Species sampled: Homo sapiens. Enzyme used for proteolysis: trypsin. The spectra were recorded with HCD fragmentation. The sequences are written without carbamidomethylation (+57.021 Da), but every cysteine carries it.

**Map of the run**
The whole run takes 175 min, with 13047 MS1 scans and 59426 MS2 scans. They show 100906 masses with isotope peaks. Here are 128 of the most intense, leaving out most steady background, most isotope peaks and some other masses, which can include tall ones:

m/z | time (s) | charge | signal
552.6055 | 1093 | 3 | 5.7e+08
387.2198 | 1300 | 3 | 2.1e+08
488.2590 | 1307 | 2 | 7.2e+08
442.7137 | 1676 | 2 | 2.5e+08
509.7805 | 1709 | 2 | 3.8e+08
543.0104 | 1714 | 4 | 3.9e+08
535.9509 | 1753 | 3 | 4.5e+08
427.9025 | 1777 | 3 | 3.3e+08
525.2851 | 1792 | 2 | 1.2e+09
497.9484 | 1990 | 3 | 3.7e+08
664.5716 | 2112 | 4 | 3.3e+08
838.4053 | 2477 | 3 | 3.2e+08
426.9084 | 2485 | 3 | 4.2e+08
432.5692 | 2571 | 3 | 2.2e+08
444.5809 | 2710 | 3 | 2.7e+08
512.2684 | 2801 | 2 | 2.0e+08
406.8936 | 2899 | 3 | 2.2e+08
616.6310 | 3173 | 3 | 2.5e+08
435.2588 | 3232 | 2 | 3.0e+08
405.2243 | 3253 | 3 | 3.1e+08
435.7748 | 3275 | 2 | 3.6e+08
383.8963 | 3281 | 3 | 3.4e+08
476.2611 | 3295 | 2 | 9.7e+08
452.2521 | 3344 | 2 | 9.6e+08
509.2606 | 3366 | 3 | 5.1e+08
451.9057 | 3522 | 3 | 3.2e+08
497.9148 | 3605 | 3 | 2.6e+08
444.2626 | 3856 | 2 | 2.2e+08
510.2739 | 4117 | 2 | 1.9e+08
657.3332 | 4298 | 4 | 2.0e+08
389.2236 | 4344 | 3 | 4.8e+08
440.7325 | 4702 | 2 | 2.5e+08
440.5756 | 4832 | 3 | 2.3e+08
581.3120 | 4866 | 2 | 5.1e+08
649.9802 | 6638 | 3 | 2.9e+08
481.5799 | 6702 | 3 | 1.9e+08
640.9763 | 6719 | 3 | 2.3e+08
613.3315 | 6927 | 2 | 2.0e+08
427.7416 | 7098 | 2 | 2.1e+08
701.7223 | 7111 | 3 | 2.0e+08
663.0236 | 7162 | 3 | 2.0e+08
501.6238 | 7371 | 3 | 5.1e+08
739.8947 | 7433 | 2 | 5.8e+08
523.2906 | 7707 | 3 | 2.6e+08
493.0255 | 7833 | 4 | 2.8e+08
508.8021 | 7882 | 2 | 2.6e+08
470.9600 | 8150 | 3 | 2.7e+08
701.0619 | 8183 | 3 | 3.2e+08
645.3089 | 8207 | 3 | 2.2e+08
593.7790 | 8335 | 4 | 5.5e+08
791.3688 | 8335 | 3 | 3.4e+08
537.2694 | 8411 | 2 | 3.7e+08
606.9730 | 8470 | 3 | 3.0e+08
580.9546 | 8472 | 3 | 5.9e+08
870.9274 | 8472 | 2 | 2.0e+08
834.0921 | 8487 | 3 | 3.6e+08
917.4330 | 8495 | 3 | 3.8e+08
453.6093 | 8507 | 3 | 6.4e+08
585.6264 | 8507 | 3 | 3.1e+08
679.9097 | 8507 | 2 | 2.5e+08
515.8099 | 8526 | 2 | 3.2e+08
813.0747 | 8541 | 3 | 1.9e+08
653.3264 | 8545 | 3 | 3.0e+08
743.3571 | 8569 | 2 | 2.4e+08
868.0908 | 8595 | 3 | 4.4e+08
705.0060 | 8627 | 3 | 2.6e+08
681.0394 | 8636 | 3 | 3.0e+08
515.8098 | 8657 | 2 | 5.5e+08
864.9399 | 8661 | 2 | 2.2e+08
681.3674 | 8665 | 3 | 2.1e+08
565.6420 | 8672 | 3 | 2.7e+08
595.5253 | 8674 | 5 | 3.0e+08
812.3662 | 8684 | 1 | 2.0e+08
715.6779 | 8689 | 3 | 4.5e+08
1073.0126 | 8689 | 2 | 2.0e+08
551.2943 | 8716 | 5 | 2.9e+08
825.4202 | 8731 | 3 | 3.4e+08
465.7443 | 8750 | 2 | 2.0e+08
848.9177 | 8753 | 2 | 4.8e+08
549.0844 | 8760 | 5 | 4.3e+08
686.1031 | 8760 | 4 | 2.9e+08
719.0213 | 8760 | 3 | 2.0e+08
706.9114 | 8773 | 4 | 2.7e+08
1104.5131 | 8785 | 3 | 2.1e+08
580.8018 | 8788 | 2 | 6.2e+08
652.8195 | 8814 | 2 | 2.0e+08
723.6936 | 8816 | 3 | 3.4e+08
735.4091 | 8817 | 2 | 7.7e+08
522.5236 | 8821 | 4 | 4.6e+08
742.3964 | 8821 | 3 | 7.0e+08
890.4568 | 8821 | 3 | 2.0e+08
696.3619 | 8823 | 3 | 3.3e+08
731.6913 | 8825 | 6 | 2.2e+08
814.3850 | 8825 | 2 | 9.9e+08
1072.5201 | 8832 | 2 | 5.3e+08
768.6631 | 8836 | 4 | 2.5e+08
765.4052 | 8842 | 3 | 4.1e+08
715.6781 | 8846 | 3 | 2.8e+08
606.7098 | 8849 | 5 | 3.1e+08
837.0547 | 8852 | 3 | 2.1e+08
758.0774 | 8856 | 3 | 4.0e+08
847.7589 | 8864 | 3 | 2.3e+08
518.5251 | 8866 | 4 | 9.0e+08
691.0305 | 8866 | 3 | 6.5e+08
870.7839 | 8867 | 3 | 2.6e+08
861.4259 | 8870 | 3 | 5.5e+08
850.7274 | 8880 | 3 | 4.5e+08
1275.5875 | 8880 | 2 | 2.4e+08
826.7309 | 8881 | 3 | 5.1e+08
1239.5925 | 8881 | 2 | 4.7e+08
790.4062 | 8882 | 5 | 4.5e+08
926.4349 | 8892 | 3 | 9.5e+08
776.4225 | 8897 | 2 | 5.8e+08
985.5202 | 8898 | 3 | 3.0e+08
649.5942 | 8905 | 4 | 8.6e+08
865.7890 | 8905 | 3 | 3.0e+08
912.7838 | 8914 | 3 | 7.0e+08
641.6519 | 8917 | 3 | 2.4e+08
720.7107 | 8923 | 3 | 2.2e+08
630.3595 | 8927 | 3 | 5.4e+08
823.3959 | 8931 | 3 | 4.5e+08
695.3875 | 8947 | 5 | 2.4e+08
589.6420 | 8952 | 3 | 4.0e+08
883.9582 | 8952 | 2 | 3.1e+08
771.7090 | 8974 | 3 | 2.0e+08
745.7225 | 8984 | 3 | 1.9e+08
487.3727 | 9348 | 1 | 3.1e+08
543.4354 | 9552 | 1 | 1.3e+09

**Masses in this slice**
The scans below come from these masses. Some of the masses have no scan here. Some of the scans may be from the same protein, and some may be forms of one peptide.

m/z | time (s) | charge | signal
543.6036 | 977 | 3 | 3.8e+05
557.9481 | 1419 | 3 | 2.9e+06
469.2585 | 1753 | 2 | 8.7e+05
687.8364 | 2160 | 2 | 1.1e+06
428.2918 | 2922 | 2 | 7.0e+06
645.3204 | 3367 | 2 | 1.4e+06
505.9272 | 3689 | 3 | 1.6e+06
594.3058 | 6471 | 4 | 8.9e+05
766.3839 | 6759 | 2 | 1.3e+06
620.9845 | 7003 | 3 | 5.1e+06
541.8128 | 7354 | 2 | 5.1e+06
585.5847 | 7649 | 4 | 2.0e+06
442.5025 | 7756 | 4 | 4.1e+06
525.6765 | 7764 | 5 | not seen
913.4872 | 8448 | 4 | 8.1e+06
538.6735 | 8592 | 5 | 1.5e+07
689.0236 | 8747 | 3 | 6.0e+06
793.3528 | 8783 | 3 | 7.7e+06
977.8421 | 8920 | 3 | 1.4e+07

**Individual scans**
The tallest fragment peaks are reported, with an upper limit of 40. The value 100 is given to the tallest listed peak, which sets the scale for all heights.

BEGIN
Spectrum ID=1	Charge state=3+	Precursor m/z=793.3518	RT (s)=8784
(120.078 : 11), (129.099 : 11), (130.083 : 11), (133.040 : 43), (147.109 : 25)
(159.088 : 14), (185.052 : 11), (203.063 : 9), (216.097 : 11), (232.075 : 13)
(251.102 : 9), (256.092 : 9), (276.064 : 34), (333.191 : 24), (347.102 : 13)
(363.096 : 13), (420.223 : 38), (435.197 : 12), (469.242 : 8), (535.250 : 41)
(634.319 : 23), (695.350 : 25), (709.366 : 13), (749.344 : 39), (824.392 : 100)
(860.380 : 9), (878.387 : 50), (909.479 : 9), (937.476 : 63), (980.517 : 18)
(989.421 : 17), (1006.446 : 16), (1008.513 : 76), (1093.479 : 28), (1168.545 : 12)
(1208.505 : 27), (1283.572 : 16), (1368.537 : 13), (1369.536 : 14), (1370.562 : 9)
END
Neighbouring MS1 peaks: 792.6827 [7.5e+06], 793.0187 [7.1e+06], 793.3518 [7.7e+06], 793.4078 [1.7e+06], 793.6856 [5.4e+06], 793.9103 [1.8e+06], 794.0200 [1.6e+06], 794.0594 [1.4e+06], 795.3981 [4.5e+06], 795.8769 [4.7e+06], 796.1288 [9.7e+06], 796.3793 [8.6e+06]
Top candidate: DYRFLELACDSQEDVDSWK with an M+2 precursor (confidence 99%)
Assignments: 333.191 [y2]; 420.223 [y3]; 535.250 [y4]; 634.319 [y5]; 749.344 [y6]; 878.387 [y7]; 1006.446 [y8]; 1093.479 [y9]; 1208.505 [y10]; 1368.537 [y11]; 435.197 [b3]; 695.350 [b5]; 824.392 [b6]; 937.476 [b7]; 469.242 [b7(2+)]; 1008.513 [b8]; 1168.545 [b9]; 1283.572 [b10]; 860.380 [y7-H2O]; 989.421 [y8-NH3]; 251.102 [a2]; 909.479 [a7]; 980.517 [a8]; 216.097 [int SQ]; 232.075 [int AC]; 276.064 [int CD]; 347.102 [int ACD]; 363.096 [int CDS]; 1369.536 [y11 13C]

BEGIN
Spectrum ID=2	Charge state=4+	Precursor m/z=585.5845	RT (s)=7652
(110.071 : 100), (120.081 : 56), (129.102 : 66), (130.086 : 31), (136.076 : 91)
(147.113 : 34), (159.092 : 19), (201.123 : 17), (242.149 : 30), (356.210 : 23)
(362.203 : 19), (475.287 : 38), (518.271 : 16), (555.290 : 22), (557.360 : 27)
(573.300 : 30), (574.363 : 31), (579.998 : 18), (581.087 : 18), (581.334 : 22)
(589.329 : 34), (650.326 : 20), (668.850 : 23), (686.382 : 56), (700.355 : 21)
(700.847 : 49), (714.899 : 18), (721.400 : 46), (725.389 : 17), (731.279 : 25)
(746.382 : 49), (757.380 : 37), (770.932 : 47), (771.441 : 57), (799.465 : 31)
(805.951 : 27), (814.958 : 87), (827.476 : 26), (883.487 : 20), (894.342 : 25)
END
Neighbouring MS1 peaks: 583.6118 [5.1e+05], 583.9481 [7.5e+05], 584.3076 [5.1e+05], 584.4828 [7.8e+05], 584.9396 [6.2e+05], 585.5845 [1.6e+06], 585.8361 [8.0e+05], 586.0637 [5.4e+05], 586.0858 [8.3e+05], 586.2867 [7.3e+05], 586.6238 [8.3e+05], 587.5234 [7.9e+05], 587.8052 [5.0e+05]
Top candidate: RSEVTLLVGPRYGISHVINTK (confidence 99%)
Assignments: 147.113 [y1]; 362.203 [y3]; 475.287 [y4]; 356.210 [y6(2+)]; 721.400 [y13(2+)]; 770.932 [y14(2+)]; 827.476 [y15(2+)]; 573.300 [b5]; 686.382 [b6]; 799.465 [b7]; 714.899 [b13(2+)]; 771.441 [b14(2+)]; 814.958 [b15(2+)]; 883.487 [b16(2+)]; 589.329 [b16(3+)]; 129.102 [y1-H2O]; 130.086 [y1-NH3]; 555.290 [b5-H2O]; 805.951 [b15-H2O(2+)]; 581.087 [precursor-H2O(4+)]; 201.123 [int VT]; 110.071 [imm H]; 136.076 [imm Y]; 581.334 [precursor-H2O(4+) 13C]
Looks chimeric with: KDDEENYLDLFSHK, charge 3, m/z 584.94; its peaks: 518.271 [y4]; 731.279 [b6]; 746.382 [y6]; 894.342 [b7]

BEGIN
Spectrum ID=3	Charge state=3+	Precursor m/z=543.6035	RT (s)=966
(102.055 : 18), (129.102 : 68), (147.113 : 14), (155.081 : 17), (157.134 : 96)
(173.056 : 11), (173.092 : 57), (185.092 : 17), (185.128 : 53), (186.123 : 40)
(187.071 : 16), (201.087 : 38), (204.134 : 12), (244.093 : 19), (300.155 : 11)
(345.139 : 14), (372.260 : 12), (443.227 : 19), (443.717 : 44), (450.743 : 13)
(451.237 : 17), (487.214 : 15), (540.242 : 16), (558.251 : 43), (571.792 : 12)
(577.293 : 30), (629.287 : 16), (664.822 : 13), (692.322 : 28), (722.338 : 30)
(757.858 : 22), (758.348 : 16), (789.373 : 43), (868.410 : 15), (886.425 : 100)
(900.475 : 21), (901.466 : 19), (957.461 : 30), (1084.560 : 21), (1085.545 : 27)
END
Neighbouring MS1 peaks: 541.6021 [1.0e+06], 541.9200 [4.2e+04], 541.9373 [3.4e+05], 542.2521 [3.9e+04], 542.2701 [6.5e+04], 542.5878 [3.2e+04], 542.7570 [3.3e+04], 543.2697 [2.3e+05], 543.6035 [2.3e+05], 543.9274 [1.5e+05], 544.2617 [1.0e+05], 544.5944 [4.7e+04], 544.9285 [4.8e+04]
Top candidate: LADGEGKAPPN[Deamidated]GNTTGK with an M+1 precursor (confidence 85%) / another sequence or form (confidence 15%)
Assignments: 147.113 [y1]; 204.134 [y2]; 577.293 [y6]; 692.322 [y7]; 789.373 [y8]; 886.425 [y9]; 443.717 [y9(2+)]; 957.461 [y10]; 571.792 [y12(2+)]; 664.822 [y14(2+)]; 722.338 [y15(2+)]; 757.858 [y16(2+)]; 185.128 [b2]; 300.155 [b3]; 129.102 [y1-H2O]; 186.123 [y2-H2O]; 868.410 [y9-H2O]; 157.134 [a2]; 173.056 [int DG]; 187.071 [int AD]; 244.093 [int ADG]; 102.055 [imm E]

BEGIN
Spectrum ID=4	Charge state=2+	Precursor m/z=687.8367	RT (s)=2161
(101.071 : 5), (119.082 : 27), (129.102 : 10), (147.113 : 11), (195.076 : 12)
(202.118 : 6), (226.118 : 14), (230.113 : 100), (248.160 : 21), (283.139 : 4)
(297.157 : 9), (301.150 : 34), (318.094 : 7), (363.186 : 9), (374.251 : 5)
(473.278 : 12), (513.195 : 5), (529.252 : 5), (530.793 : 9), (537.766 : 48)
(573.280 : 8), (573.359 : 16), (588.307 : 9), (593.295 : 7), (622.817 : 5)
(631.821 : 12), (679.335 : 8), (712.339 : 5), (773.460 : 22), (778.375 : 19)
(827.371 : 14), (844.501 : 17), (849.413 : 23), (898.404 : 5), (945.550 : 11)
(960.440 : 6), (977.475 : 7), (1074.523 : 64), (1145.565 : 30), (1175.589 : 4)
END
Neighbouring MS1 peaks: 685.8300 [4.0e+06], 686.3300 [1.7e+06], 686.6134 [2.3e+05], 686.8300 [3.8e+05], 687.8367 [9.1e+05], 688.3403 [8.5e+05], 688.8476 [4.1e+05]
Top candidate: TQAPQAGQMVDTK (confidence 99%)
Assignments: 147.113 [y1]; 248.160 [y2]; 363.186 [y3]; 593.295 [y5]; 778.375 [y7]; 849.413 [y8]; 977.475 [y9]; 1074.523 [y10]; 537.766 [y10(2+)]; 1145.565 [y11]; 573.280 [y11(2+)]; 230.113 [b2]; 301.150 [b3]; 129.102 [y1-H2O]; 960.440 [y9-NH3]; 529.252 [y10-NH3(2+)]; 283.139 [b3-H2O]; 202.118 [a2]; 226.118 [int PQ]; 297.157 [int QAP]; 101.071 [imm Q]

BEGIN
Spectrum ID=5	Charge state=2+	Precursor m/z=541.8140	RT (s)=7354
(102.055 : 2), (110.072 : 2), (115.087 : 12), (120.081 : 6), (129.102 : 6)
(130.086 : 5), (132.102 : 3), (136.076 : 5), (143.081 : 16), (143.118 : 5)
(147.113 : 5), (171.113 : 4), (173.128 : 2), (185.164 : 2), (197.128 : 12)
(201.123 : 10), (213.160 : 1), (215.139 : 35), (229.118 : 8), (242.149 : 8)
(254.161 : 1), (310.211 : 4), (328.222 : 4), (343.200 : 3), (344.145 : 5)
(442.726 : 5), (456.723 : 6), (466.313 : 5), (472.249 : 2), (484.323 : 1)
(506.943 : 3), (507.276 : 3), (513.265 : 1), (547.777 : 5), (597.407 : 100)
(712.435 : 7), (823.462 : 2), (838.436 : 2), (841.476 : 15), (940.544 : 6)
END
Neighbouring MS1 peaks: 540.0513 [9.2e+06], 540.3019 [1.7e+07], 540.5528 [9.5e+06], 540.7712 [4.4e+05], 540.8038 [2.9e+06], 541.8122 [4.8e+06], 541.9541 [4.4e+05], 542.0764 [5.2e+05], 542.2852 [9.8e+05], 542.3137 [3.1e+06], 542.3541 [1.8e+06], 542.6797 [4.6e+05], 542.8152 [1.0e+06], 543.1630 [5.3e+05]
Top candidate: AAVEDPRVLL (confidence 99%)
Assignments: 132.102 [y1]; 597.407 [y5]; 712.435 [y6]; 841.476 [y7]; 940.544 [y8]; 143.081 [b2]; 242.149 [b3]; 838.436 [b8]; 823.462 [y7-H2O]; 115.087 [a2]; 143.118 [int AV-CO]; 171.113 [int AV]; 185.164 [int VL-CO]; 201.123 [int VE-CO]; 213.160 [int VL]; 229.118 [int VE]; 254.161 [int PR]; 344.145 [int VED]; 466.313 [int PRVL]; 102.055 [imm E]

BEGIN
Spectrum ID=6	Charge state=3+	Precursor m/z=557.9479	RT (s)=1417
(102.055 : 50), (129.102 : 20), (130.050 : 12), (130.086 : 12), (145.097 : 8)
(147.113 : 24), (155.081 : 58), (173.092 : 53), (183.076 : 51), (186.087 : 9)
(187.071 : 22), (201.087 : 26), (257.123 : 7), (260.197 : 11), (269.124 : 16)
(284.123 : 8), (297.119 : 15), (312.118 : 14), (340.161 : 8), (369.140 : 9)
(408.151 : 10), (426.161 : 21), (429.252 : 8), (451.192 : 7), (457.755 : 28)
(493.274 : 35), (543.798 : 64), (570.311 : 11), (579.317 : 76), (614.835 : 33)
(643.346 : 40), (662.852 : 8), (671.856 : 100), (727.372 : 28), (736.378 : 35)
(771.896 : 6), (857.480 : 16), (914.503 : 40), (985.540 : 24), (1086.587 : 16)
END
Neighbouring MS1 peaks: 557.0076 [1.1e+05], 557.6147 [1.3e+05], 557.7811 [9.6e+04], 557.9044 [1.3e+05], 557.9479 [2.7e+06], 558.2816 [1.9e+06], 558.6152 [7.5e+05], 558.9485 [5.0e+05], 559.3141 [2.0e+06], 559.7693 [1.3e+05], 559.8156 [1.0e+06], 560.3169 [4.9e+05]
Top candidate: EAEGGAATAGPSREQLK (confidence 99%)
Assignments: 147.113 [y1]; 260.197 [y2]; 857.480 [y7]; 914.503 [y8]; 457.755 [y8(2+)]; 985.540 [y9]; 493.274 [y9(2+)]; 1086.587 [y10]; 543.798 [y10(2+)]; 579.317 [y11(2+)]; 614.835 [y12(2+)]; 643.346 [y13(2+)]; 671.856 [y14(2+)]; 736.378 [y15(2+)]; 771.896 [y16(2+)]; 201.087 [b2]; 129.102 [y1-H2O]; 130.086 [y1-NH3]; 570.311 [y11-H2O(2+)]; 662.852 [y14-H2O(2+)]; 727.372 [y15-H2O(2+)]; 183.076 [b2-H2O]; 312.118 [b3-H2O]; 369.140 [b4-H2O]; 426.161 [b5-H2O]; 102.055 [a1]; 173.092 [a2]; 155.081 [int GP]; 186.087 [int GGA]; 187.071 [int EG]; 257.123 [int GGAA]

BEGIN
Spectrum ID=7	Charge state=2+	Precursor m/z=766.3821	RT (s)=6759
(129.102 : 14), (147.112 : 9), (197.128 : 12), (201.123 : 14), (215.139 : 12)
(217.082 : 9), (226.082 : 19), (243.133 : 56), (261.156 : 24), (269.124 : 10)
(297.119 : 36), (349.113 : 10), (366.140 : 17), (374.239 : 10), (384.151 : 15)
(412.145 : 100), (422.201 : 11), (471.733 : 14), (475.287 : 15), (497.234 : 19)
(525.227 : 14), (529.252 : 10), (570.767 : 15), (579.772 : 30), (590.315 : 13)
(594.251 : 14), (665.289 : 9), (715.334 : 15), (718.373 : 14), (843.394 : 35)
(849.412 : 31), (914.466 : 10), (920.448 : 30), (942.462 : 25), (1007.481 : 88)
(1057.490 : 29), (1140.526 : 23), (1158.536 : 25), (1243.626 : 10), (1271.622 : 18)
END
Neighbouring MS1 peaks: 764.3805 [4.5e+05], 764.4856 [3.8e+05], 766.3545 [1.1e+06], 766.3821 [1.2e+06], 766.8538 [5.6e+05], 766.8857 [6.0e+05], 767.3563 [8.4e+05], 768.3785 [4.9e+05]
Top candidate: RIEGSGDQVDTLEL (confidence 90%)
Assignments: 715.334 [b7]; 843.394 [b8]; 422.201 [b8(2+)]; 942.462 [b9]; 471.733 [b9(2+)]; 1057.490 [b10]; 529.252 [b10(2+)]; 1158.536 [b11]; 579.772 [b11(2+)]; 1271.622 [b12]; 243.133 [y2-H2O]; 1140.526 [b11-H2O]; 570.767 [b11-H2O(2+)]; 914.466 [a9]; 1243.626 [a12]

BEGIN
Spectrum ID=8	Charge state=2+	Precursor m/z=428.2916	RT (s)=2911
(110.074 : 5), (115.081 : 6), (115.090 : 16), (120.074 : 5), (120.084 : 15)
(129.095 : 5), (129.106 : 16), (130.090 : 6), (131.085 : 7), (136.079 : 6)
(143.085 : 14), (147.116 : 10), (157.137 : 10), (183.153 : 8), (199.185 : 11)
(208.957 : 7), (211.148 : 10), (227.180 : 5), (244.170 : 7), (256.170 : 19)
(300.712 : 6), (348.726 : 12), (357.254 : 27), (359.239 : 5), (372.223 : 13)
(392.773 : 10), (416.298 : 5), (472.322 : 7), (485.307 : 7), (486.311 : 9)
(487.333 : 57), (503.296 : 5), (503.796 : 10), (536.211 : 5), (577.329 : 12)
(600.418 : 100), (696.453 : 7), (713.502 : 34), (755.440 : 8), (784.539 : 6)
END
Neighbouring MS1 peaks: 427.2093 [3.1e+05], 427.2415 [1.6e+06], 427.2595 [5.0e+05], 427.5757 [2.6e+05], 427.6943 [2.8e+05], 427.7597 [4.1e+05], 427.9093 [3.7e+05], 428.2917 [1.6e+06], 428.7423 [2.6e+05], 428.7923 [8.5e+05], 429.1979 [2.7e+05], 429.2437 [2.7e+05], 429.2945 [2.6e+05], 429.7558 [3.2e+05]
Top candidate: AAILARIK (confidence 99%)
Assignments: 416.298 [y3]; 487.333 [y4]; 244.170 [y4(2+)]; 600.418 [y5]; 300.712 [y5(2+)]; 713.502 [y6]; 357.254 [y6(2+)]; 784.539 [y7]; 392.773 [y7(2+)]

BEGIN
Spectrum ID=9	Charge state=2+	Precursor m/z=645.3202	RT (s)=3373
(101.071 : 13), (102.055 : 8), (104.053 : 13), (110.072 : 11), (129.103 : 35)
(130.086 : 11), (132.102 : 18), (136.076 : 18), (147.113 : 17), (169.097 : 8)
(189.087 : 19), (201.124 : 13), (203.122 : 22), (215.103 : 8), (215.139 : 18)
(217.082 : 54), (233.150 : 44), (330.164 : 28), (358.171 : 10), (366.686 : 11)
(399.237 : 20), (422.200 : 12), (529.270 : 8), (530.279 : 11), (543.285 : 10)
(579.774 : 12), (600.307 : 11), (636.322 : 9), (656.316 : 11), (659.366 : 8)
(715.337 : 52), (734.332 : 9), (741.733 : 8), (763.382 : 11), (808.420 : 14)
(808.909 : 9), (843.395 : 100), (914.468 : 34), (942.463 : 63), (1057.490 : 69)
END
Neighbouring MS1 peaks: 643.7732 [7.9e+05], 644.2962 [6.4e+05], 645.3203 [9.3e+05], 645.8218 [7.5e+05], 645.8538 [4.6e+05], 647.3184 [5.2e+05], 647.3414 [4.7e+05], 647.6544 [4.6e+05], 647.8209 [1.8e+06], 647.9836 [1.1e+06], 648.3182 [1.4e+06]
Compared with scan 7, this peptide measures about 242.12 Da lighter. Recurring here: scan 7's b7, b8, b8(2+), b9, b10 and b11(2+).
Top candidate: RIEGSGDQVDTL (confidence 99%)
Assignments: 132.102 [y1]; 233.150 [y2]; 399.237 [b3]; 543.285 [b5]; 600.307 [b6]; 715.337 [b7]; 358.171 [b7(2+)]; 843.395 [b8]; 422.200 [b8(2+)]; 942.463 [b9]; 1057.490 [b10]; 579.774 [b11(2+)]; 215.139 [y2-H2O]; 330.164 [y3-H2O]; 914.468 [a9]; 636.322 [precursor-H2O(2+)]; 189.087 [int DT-CO]; 215.103 [int VD]; 217.082 [int DT]; 101.071 [imm Q]; 102.055 [imm E]

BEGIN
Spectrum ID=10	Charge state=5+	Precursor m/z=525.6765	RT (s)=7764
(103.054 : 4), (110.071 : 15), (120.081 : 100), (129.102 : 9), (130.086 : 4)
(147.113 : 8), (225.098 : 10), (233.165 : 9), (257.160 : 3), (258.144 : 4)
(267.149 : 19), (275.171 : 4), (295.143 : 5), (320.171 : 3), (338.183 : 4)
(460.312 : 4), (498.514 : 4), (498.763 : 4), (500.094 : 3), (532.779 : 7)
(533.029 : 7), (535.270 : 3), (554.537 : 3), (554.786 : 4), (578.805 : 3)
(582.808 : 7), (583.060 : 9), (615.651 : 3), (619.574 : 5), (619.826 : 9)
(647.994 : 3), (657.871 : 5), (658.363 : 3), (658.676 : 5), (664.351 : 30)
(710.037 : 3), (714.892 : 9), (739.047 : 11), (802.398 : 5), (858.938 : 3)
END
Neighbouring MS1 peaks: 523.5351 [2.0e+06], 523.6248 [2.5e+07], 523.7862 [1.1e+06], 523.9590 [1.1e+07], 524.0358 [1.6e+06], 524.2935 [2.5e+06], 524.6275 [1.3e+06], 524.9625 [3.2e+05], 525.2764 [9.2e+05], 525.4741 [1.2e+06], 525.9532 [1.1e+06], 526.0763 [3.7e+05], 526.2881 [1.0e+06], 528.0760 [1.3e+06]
Top candidate: FFLSHPAYRHIADRMGTPHLQK with an M+2 precursor (confidence 90%)
Assignments: 147.113 [y1]; 275.171 [y2]; 664.351 [y17(3+)]; 710.037 [y18(3+)]; 739.047 [y19(3+)]; 295.143 [b2]; 129.102 [y1-H2O]; 130.086 [y1-NH3]; 257.160 [y2-H2O]; 258.144 [y2-NH3]; 267.149 [a2]; 225.098 [int SH]; 320.171 [int YR]; 338.183 [int LSH]; 110.071 [imm H]; 120.081 [imm F]

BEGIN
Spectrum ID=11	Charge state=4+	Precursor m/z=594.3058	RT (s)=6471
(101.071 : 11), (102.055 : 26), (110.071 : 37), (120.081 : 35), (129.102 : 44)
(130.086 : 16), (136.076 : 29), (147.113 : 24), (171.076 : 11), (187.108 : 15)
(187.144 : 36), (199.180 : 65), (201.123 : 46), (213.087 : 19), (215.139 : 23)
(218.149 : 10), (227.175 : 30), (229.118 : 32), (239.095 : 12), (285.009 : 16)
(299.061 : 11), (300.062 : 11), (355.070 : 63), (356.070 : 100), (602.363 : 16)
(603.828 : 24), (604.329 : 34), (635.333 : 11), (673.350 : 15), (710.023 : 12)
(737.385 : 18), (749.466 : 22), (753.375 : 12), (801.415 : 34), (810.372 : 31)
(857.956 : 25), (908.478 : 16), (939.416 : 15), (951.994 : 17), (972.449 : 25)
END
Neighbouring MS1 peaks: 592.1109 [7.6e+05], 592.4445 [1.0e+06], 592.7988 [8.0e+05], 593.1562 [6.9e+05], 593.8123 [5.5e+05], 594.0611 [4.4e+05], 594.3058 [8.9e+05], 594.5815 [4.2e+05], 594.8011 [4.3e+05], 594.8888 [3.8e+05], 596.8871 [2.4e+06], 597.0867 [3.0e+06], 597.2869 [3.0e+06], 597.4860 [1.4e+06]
Top candidate: VEENSTLQQRLEESEGELRK (confidence 90%)
Assignments: 147.113 [y1]; 602.363 [y5]; 673.350 [y11(2+)]; 737.385 [y12(2+)]; 801.415 [y13(2+)]; 857.956 [y14(2+)]; 908.478 [y15(2+)]; 951.994 [y16(2+)]; 229.118 [b2]; 129.102 [y1-H2O]; 130.086 [y1-NH3]; 201.123 [a2]; 101.071 [imm Q]; 102.055 [imm E]

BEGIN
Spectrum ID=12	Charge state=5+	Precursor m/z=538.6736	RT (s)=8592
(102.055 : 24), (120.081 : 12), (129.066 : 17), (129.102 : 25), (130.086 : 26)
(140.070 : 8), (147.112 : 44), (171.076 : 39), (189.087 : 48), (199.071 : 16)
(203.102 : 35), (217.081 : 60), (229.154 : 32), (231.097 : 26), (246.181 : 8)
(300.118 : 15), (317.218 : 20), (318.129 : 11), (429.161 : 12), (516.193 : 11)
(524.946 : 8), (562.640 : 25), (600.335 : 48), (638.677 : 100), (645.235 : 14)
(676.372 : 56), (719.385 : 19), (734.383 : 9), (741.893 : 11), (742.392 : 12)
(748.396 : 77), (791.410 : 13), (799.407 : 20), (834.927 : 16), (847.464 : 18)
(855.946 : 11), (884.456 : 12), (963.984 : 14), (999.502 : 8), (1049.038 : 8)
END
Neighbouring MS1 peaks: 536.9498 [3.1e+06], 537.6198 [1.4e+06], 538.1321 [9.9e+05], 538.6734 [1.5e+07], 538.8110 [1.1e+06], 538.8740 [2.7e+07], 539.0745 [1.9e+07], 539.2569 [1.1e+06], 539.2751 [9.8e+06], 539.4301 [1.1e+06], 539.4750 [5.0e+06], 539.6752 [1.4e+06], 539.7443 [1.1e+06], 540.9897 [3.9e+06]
Top candidate: TDTESELDLISRLSREHGAFDAVK (confidence 99%)
Assignments: 147.112 [y1]; 246.181 [y2]; 317.218 [y3]; 524.946 [y14(3+)]; 562.640 [y15(3+)]; 600.335 [y16(3+)]; 638.677 [y17(3+)]; 676.372 [y18(3+)]; 719.385 [y19(3+)]; 748.396 [y20(3+)]; 791.410 [y21(3+)]; 217.081 [b2]; 318.129 [b3]; 129.102 [y1-H2O]; 130.086 [y1-NH3]; 229.154 [y2-NH3]; 199.071 [b2-H2O]; 300.118 [b3-H2O]; 429.161 [b4-H2O]; 516.193 [b5-H2O]; 645.235 [b6-H2O]; 189.087 [a2]; 129.066 [int GA]; 203.102 [int TE-CO]; 231.097 [int TE]; 102.055 [imm E]; 120.081 [imm F]

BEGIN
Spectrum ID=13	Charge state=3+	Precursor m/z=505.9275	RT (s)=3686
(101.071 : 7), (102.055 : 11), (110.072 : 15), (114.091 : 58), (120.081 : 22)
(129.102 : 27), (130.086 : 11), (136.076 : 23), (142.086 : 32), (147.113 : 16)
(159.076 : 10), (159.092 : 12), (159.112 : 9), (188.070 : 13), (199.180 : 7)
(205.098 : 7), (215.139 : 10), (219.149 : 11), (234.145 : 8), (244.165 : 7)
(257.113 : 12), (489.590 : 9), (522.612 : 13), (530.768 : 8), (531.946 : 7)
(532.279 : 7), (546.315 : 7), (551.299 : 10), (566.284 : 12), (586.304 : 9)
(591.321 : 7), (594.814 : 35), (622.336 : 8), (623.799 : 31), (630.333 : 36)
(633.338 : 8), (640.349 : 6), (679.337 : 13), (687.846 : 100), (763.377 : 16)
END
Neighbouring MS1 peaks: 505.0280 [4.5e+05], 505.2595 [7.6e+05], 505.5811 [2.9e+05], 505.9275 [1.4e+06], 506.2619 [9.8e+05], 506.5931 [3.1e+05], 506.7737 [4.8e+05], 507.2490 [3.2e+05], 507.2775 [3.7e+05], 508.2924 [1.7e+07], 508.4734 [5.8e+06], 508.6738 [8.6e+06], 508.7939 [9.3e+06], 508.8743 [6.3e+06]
Top candidate: [Acetyl]-VDASGRAAAEGWRK (confidence 90%)
Assignments: 147.113 [y1]; 546.315 [y4]; 551.299 [y10(2+)]; 594.814 [y11(2+)]; 630.333 [y12(2+)]; 687.846 [y13(2+)]; 142.086 [b1]; 257.113 [b2]; 129.102 [y1-H2O]; 130.086 [y1-NH3]; 586.304 [y11-NH3(2+)]; 679.337 [y13-NH3(2+)]; 114.091 [a1]; 159.076 [int AS]; 102.055 [imm E]; 159.092 [imm W]

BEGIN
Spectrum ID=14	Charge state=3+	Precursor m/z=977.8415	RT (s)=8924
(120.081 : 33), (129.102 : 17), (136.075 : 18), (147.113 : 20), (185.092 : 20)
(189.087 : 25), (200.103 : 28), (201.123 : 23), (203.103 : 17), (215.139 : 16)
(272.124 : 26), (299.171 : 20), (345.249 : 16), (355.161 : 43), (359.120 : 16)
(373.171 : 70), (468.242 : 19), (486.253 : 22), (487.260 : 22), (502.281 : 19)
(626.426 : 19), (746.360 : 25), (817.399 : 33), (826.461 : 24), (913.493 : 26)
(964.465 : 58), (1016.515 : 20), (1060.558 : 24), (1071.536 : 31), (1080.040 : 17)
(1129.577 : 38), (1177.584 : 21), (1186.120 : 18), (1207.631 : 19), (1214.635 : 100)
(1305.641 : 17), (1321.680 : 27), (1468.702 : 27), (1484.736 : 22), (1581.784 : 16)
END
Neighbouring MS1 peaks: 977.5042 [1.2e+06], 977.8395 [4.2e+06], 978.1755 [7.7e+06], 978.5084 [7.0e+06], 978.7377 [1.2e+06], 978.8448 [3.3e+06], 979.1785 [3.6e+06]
Top candidate: STTTIGLVQALGAHLYQNVFACVRQPS (confidence 99%)
Assignments: 203.103 [y2]; 487.260 [y4]; 746.360 [y6]; 817.399 [y7]; 964.465 [y8]; 1177.584 [y10]; 1305.641 [y11]; 1468.702 [y12]; 1581.784 [y13]; 1080.040 [y19(2+)]; 1129.577 [y20(2+)]; 1186.120 [y21(2+)]; 1214.635 [y22(2+)]; 189.087 [b2]; 185.092 [y2-H2O]; 1071.536 [y19-NH3(2+)]; 272.124 [b3-H2O]; 373.171 [b4-H2O]; 486.253 [b5-H2O]; 200.103 [int QA]; 215.139 [int TI]; 299.171 [int VQA]; 120.081 [imm F]; 136.075 [imm Y]

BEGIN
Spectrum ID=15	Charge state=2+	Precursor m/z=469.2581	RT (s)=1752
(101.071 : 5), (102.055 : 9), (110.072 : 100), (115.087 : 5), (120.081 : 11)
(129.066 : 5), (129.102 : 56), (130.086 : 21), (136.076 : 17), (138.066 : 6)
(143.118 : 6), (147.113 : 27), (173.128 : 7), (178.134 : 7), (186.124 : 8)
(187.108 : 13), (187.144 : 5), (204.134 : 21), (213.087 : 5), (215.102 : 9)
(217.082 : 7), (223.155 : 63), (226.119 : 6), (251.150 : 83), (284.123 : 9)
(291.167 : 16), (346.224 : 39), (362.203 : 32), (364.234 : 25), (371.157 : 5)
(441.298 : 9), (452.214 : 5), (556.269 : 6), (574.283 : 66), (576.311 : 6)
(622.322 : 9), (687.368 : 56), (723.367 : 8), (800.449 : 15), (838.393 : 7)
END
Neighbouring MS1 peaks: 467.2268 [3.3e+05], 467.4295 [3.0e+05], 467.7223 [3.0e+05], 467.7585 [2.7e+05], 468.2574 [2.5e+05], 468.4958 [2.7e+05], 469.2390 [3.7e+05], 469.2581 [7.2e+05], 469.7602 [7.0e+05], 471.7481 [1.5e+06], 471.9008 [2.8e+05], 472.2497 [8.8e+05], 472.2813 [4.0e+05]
Top candidate: HLIPDASGK (confidence 99%)
Assignments: 147.113 [y1]; 204.134 [y2]; 291.167 [y3]; 362.203 [y4]; 574.283 [y6]; 687.368 [y7]; 800.449 [y8]; 251.150 [b2]; 364.234 [b3]; 576.311 [b5]; 129.102 [y1-H2O]; 130.086 [y1-NH3]; 186.124 [y2-H2O]; 187.108 [y2-NH3]; 556.269 [y6-H2O]; 346.224 [b3-H2O]; 223.155 [a2]; 213.087 [int PD]; 284.123 [int PDA]; 371.157 [int PDAS]; 110.072 [imm H]

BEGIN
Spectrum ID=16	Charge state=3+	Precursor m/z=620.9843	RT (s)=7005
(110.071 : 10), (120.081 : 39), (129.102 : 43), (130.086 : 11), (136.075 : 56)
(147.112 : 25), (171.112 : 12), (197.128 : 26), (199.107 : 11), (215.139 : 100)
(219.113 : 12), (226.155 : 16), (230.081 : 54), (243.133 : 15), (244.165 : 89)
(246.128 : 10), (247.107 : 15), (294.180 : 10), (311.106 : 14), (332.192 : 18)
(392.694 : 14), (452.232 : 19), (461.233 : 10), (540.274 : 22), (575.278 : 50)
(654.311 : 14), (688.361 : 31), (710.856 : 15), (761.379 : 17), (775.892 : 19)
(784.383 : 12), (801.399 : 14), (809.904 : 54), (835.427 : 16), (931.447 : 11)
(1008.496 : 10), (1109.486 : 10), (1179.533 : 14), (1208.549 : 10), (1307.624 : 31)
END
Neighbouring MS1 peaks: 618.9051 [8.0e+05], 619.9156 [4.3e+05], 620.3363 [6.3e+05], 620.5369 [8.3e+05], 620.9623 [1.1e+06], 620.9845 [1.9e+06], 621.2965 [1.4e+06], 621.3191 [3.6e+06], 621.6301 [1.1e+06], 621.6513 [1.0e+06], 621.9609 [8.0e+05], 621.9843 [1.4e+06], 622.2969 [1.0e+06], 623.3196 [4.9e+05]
Top candidate: ELPTLKDNDFINEGQK (confidence 99%)
Assignments: 147.112 [y1]; 332.192 [y3]; 461.233 [y4]; 575.278 [y5]; 688.361 [y6]; 835.427 [y7]; 1179.533 [y10]; 1307.624 [y11]; 654.311 [y11(2+)]; 710.856 [y12(2+)]; 761.379 [y13(2+)]; 809.904 [y14(2+)]; 540.274 [y14(3+)]; 243.133 [b2]; 129.102 [y1-H2O]; 130.086 [y1-NH3]; 801.399 [y14-NH3(2+)]; 1008.496 [b9-H2O]; 215.139 [a2]; 171.112 [int PT-CO]; 199.107 [int PT]; 120.081 [imm F]

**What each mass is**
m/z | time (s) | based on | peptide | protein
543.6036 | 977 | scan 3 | LADGEGKAPPN[Deamidated]GNTTGK with an M+1 precursor | FRMPD4
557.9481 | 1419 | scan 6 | EAEGGAATAGPSREQLK | VPS18
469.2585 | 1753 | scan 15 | HLIPDASGK | FRMPD4
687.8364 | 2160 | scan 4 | TQAPQAGQMVDTK | RAB11FIP5
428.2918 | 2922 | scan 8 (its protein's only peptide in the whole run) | AAILARIK | SCD (rests on one peptide)
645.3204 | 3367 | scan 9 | RIEGSGDQVDTL | DNM3 (or a close relative)
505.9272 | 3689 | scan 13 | [Acetyl]-VDASGRAAAEGWRK | CAMSAP1
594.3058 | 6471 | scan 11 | VEENSTLQQRLEESEGELRK | CGNL1
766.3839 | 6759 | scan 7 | RIEGSGDQVDTLEL | DNM3 (or a close relative)
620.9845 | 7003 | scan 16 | ELPTLKDNDFINEGQK | PIP4K2A
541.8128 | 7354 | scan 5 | AAVEDPRVLL | DLST
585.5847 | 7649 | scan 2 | RSEVTLLVGPRYGISHVINTK | FRMPD4
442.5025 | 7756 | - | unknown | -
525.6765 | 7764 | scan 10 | FFLSHPAYRHIADRMGTPHLQK with an M+2 precursor | DNM3
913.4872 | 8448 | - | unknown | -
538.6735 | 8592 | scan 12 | TDTESELDLISRLSREHGAFDAVK | MTHFD1
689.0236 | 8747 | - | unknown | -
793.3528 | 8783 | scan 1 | DYRFLELACDSQEDVDSWK with an M+2 precursor | DNM3
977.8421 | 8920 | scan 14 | STTTIGLVQALGAHLYQNVFACVRQPS | MTHFD1

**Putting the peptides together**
- Scans 1, 7, 9 and 10: 4 peptides of Dynamin-3 (DNM3, Q9UQ16). These scans cover residues 258-279, 343-356 and 605-623 of its 869 residues. 2 of the peptides could also come from a close relative.
- Scans 2, 3 and 15: 3 peptides of FERM and PDZ domain-containing protein 4 (FRMPD4, Q14CM0). These scans cover residues 434-454, 1031-1047 and 1246-1254 of its 1322 residues.
- Scans 12 and 14: 2 peptides of C-1-tetrahydrofolate synthase, cytoplasmic (MTHFD1, P11586). These scans cover residues 387-413 and 761-784 of its 935 residues.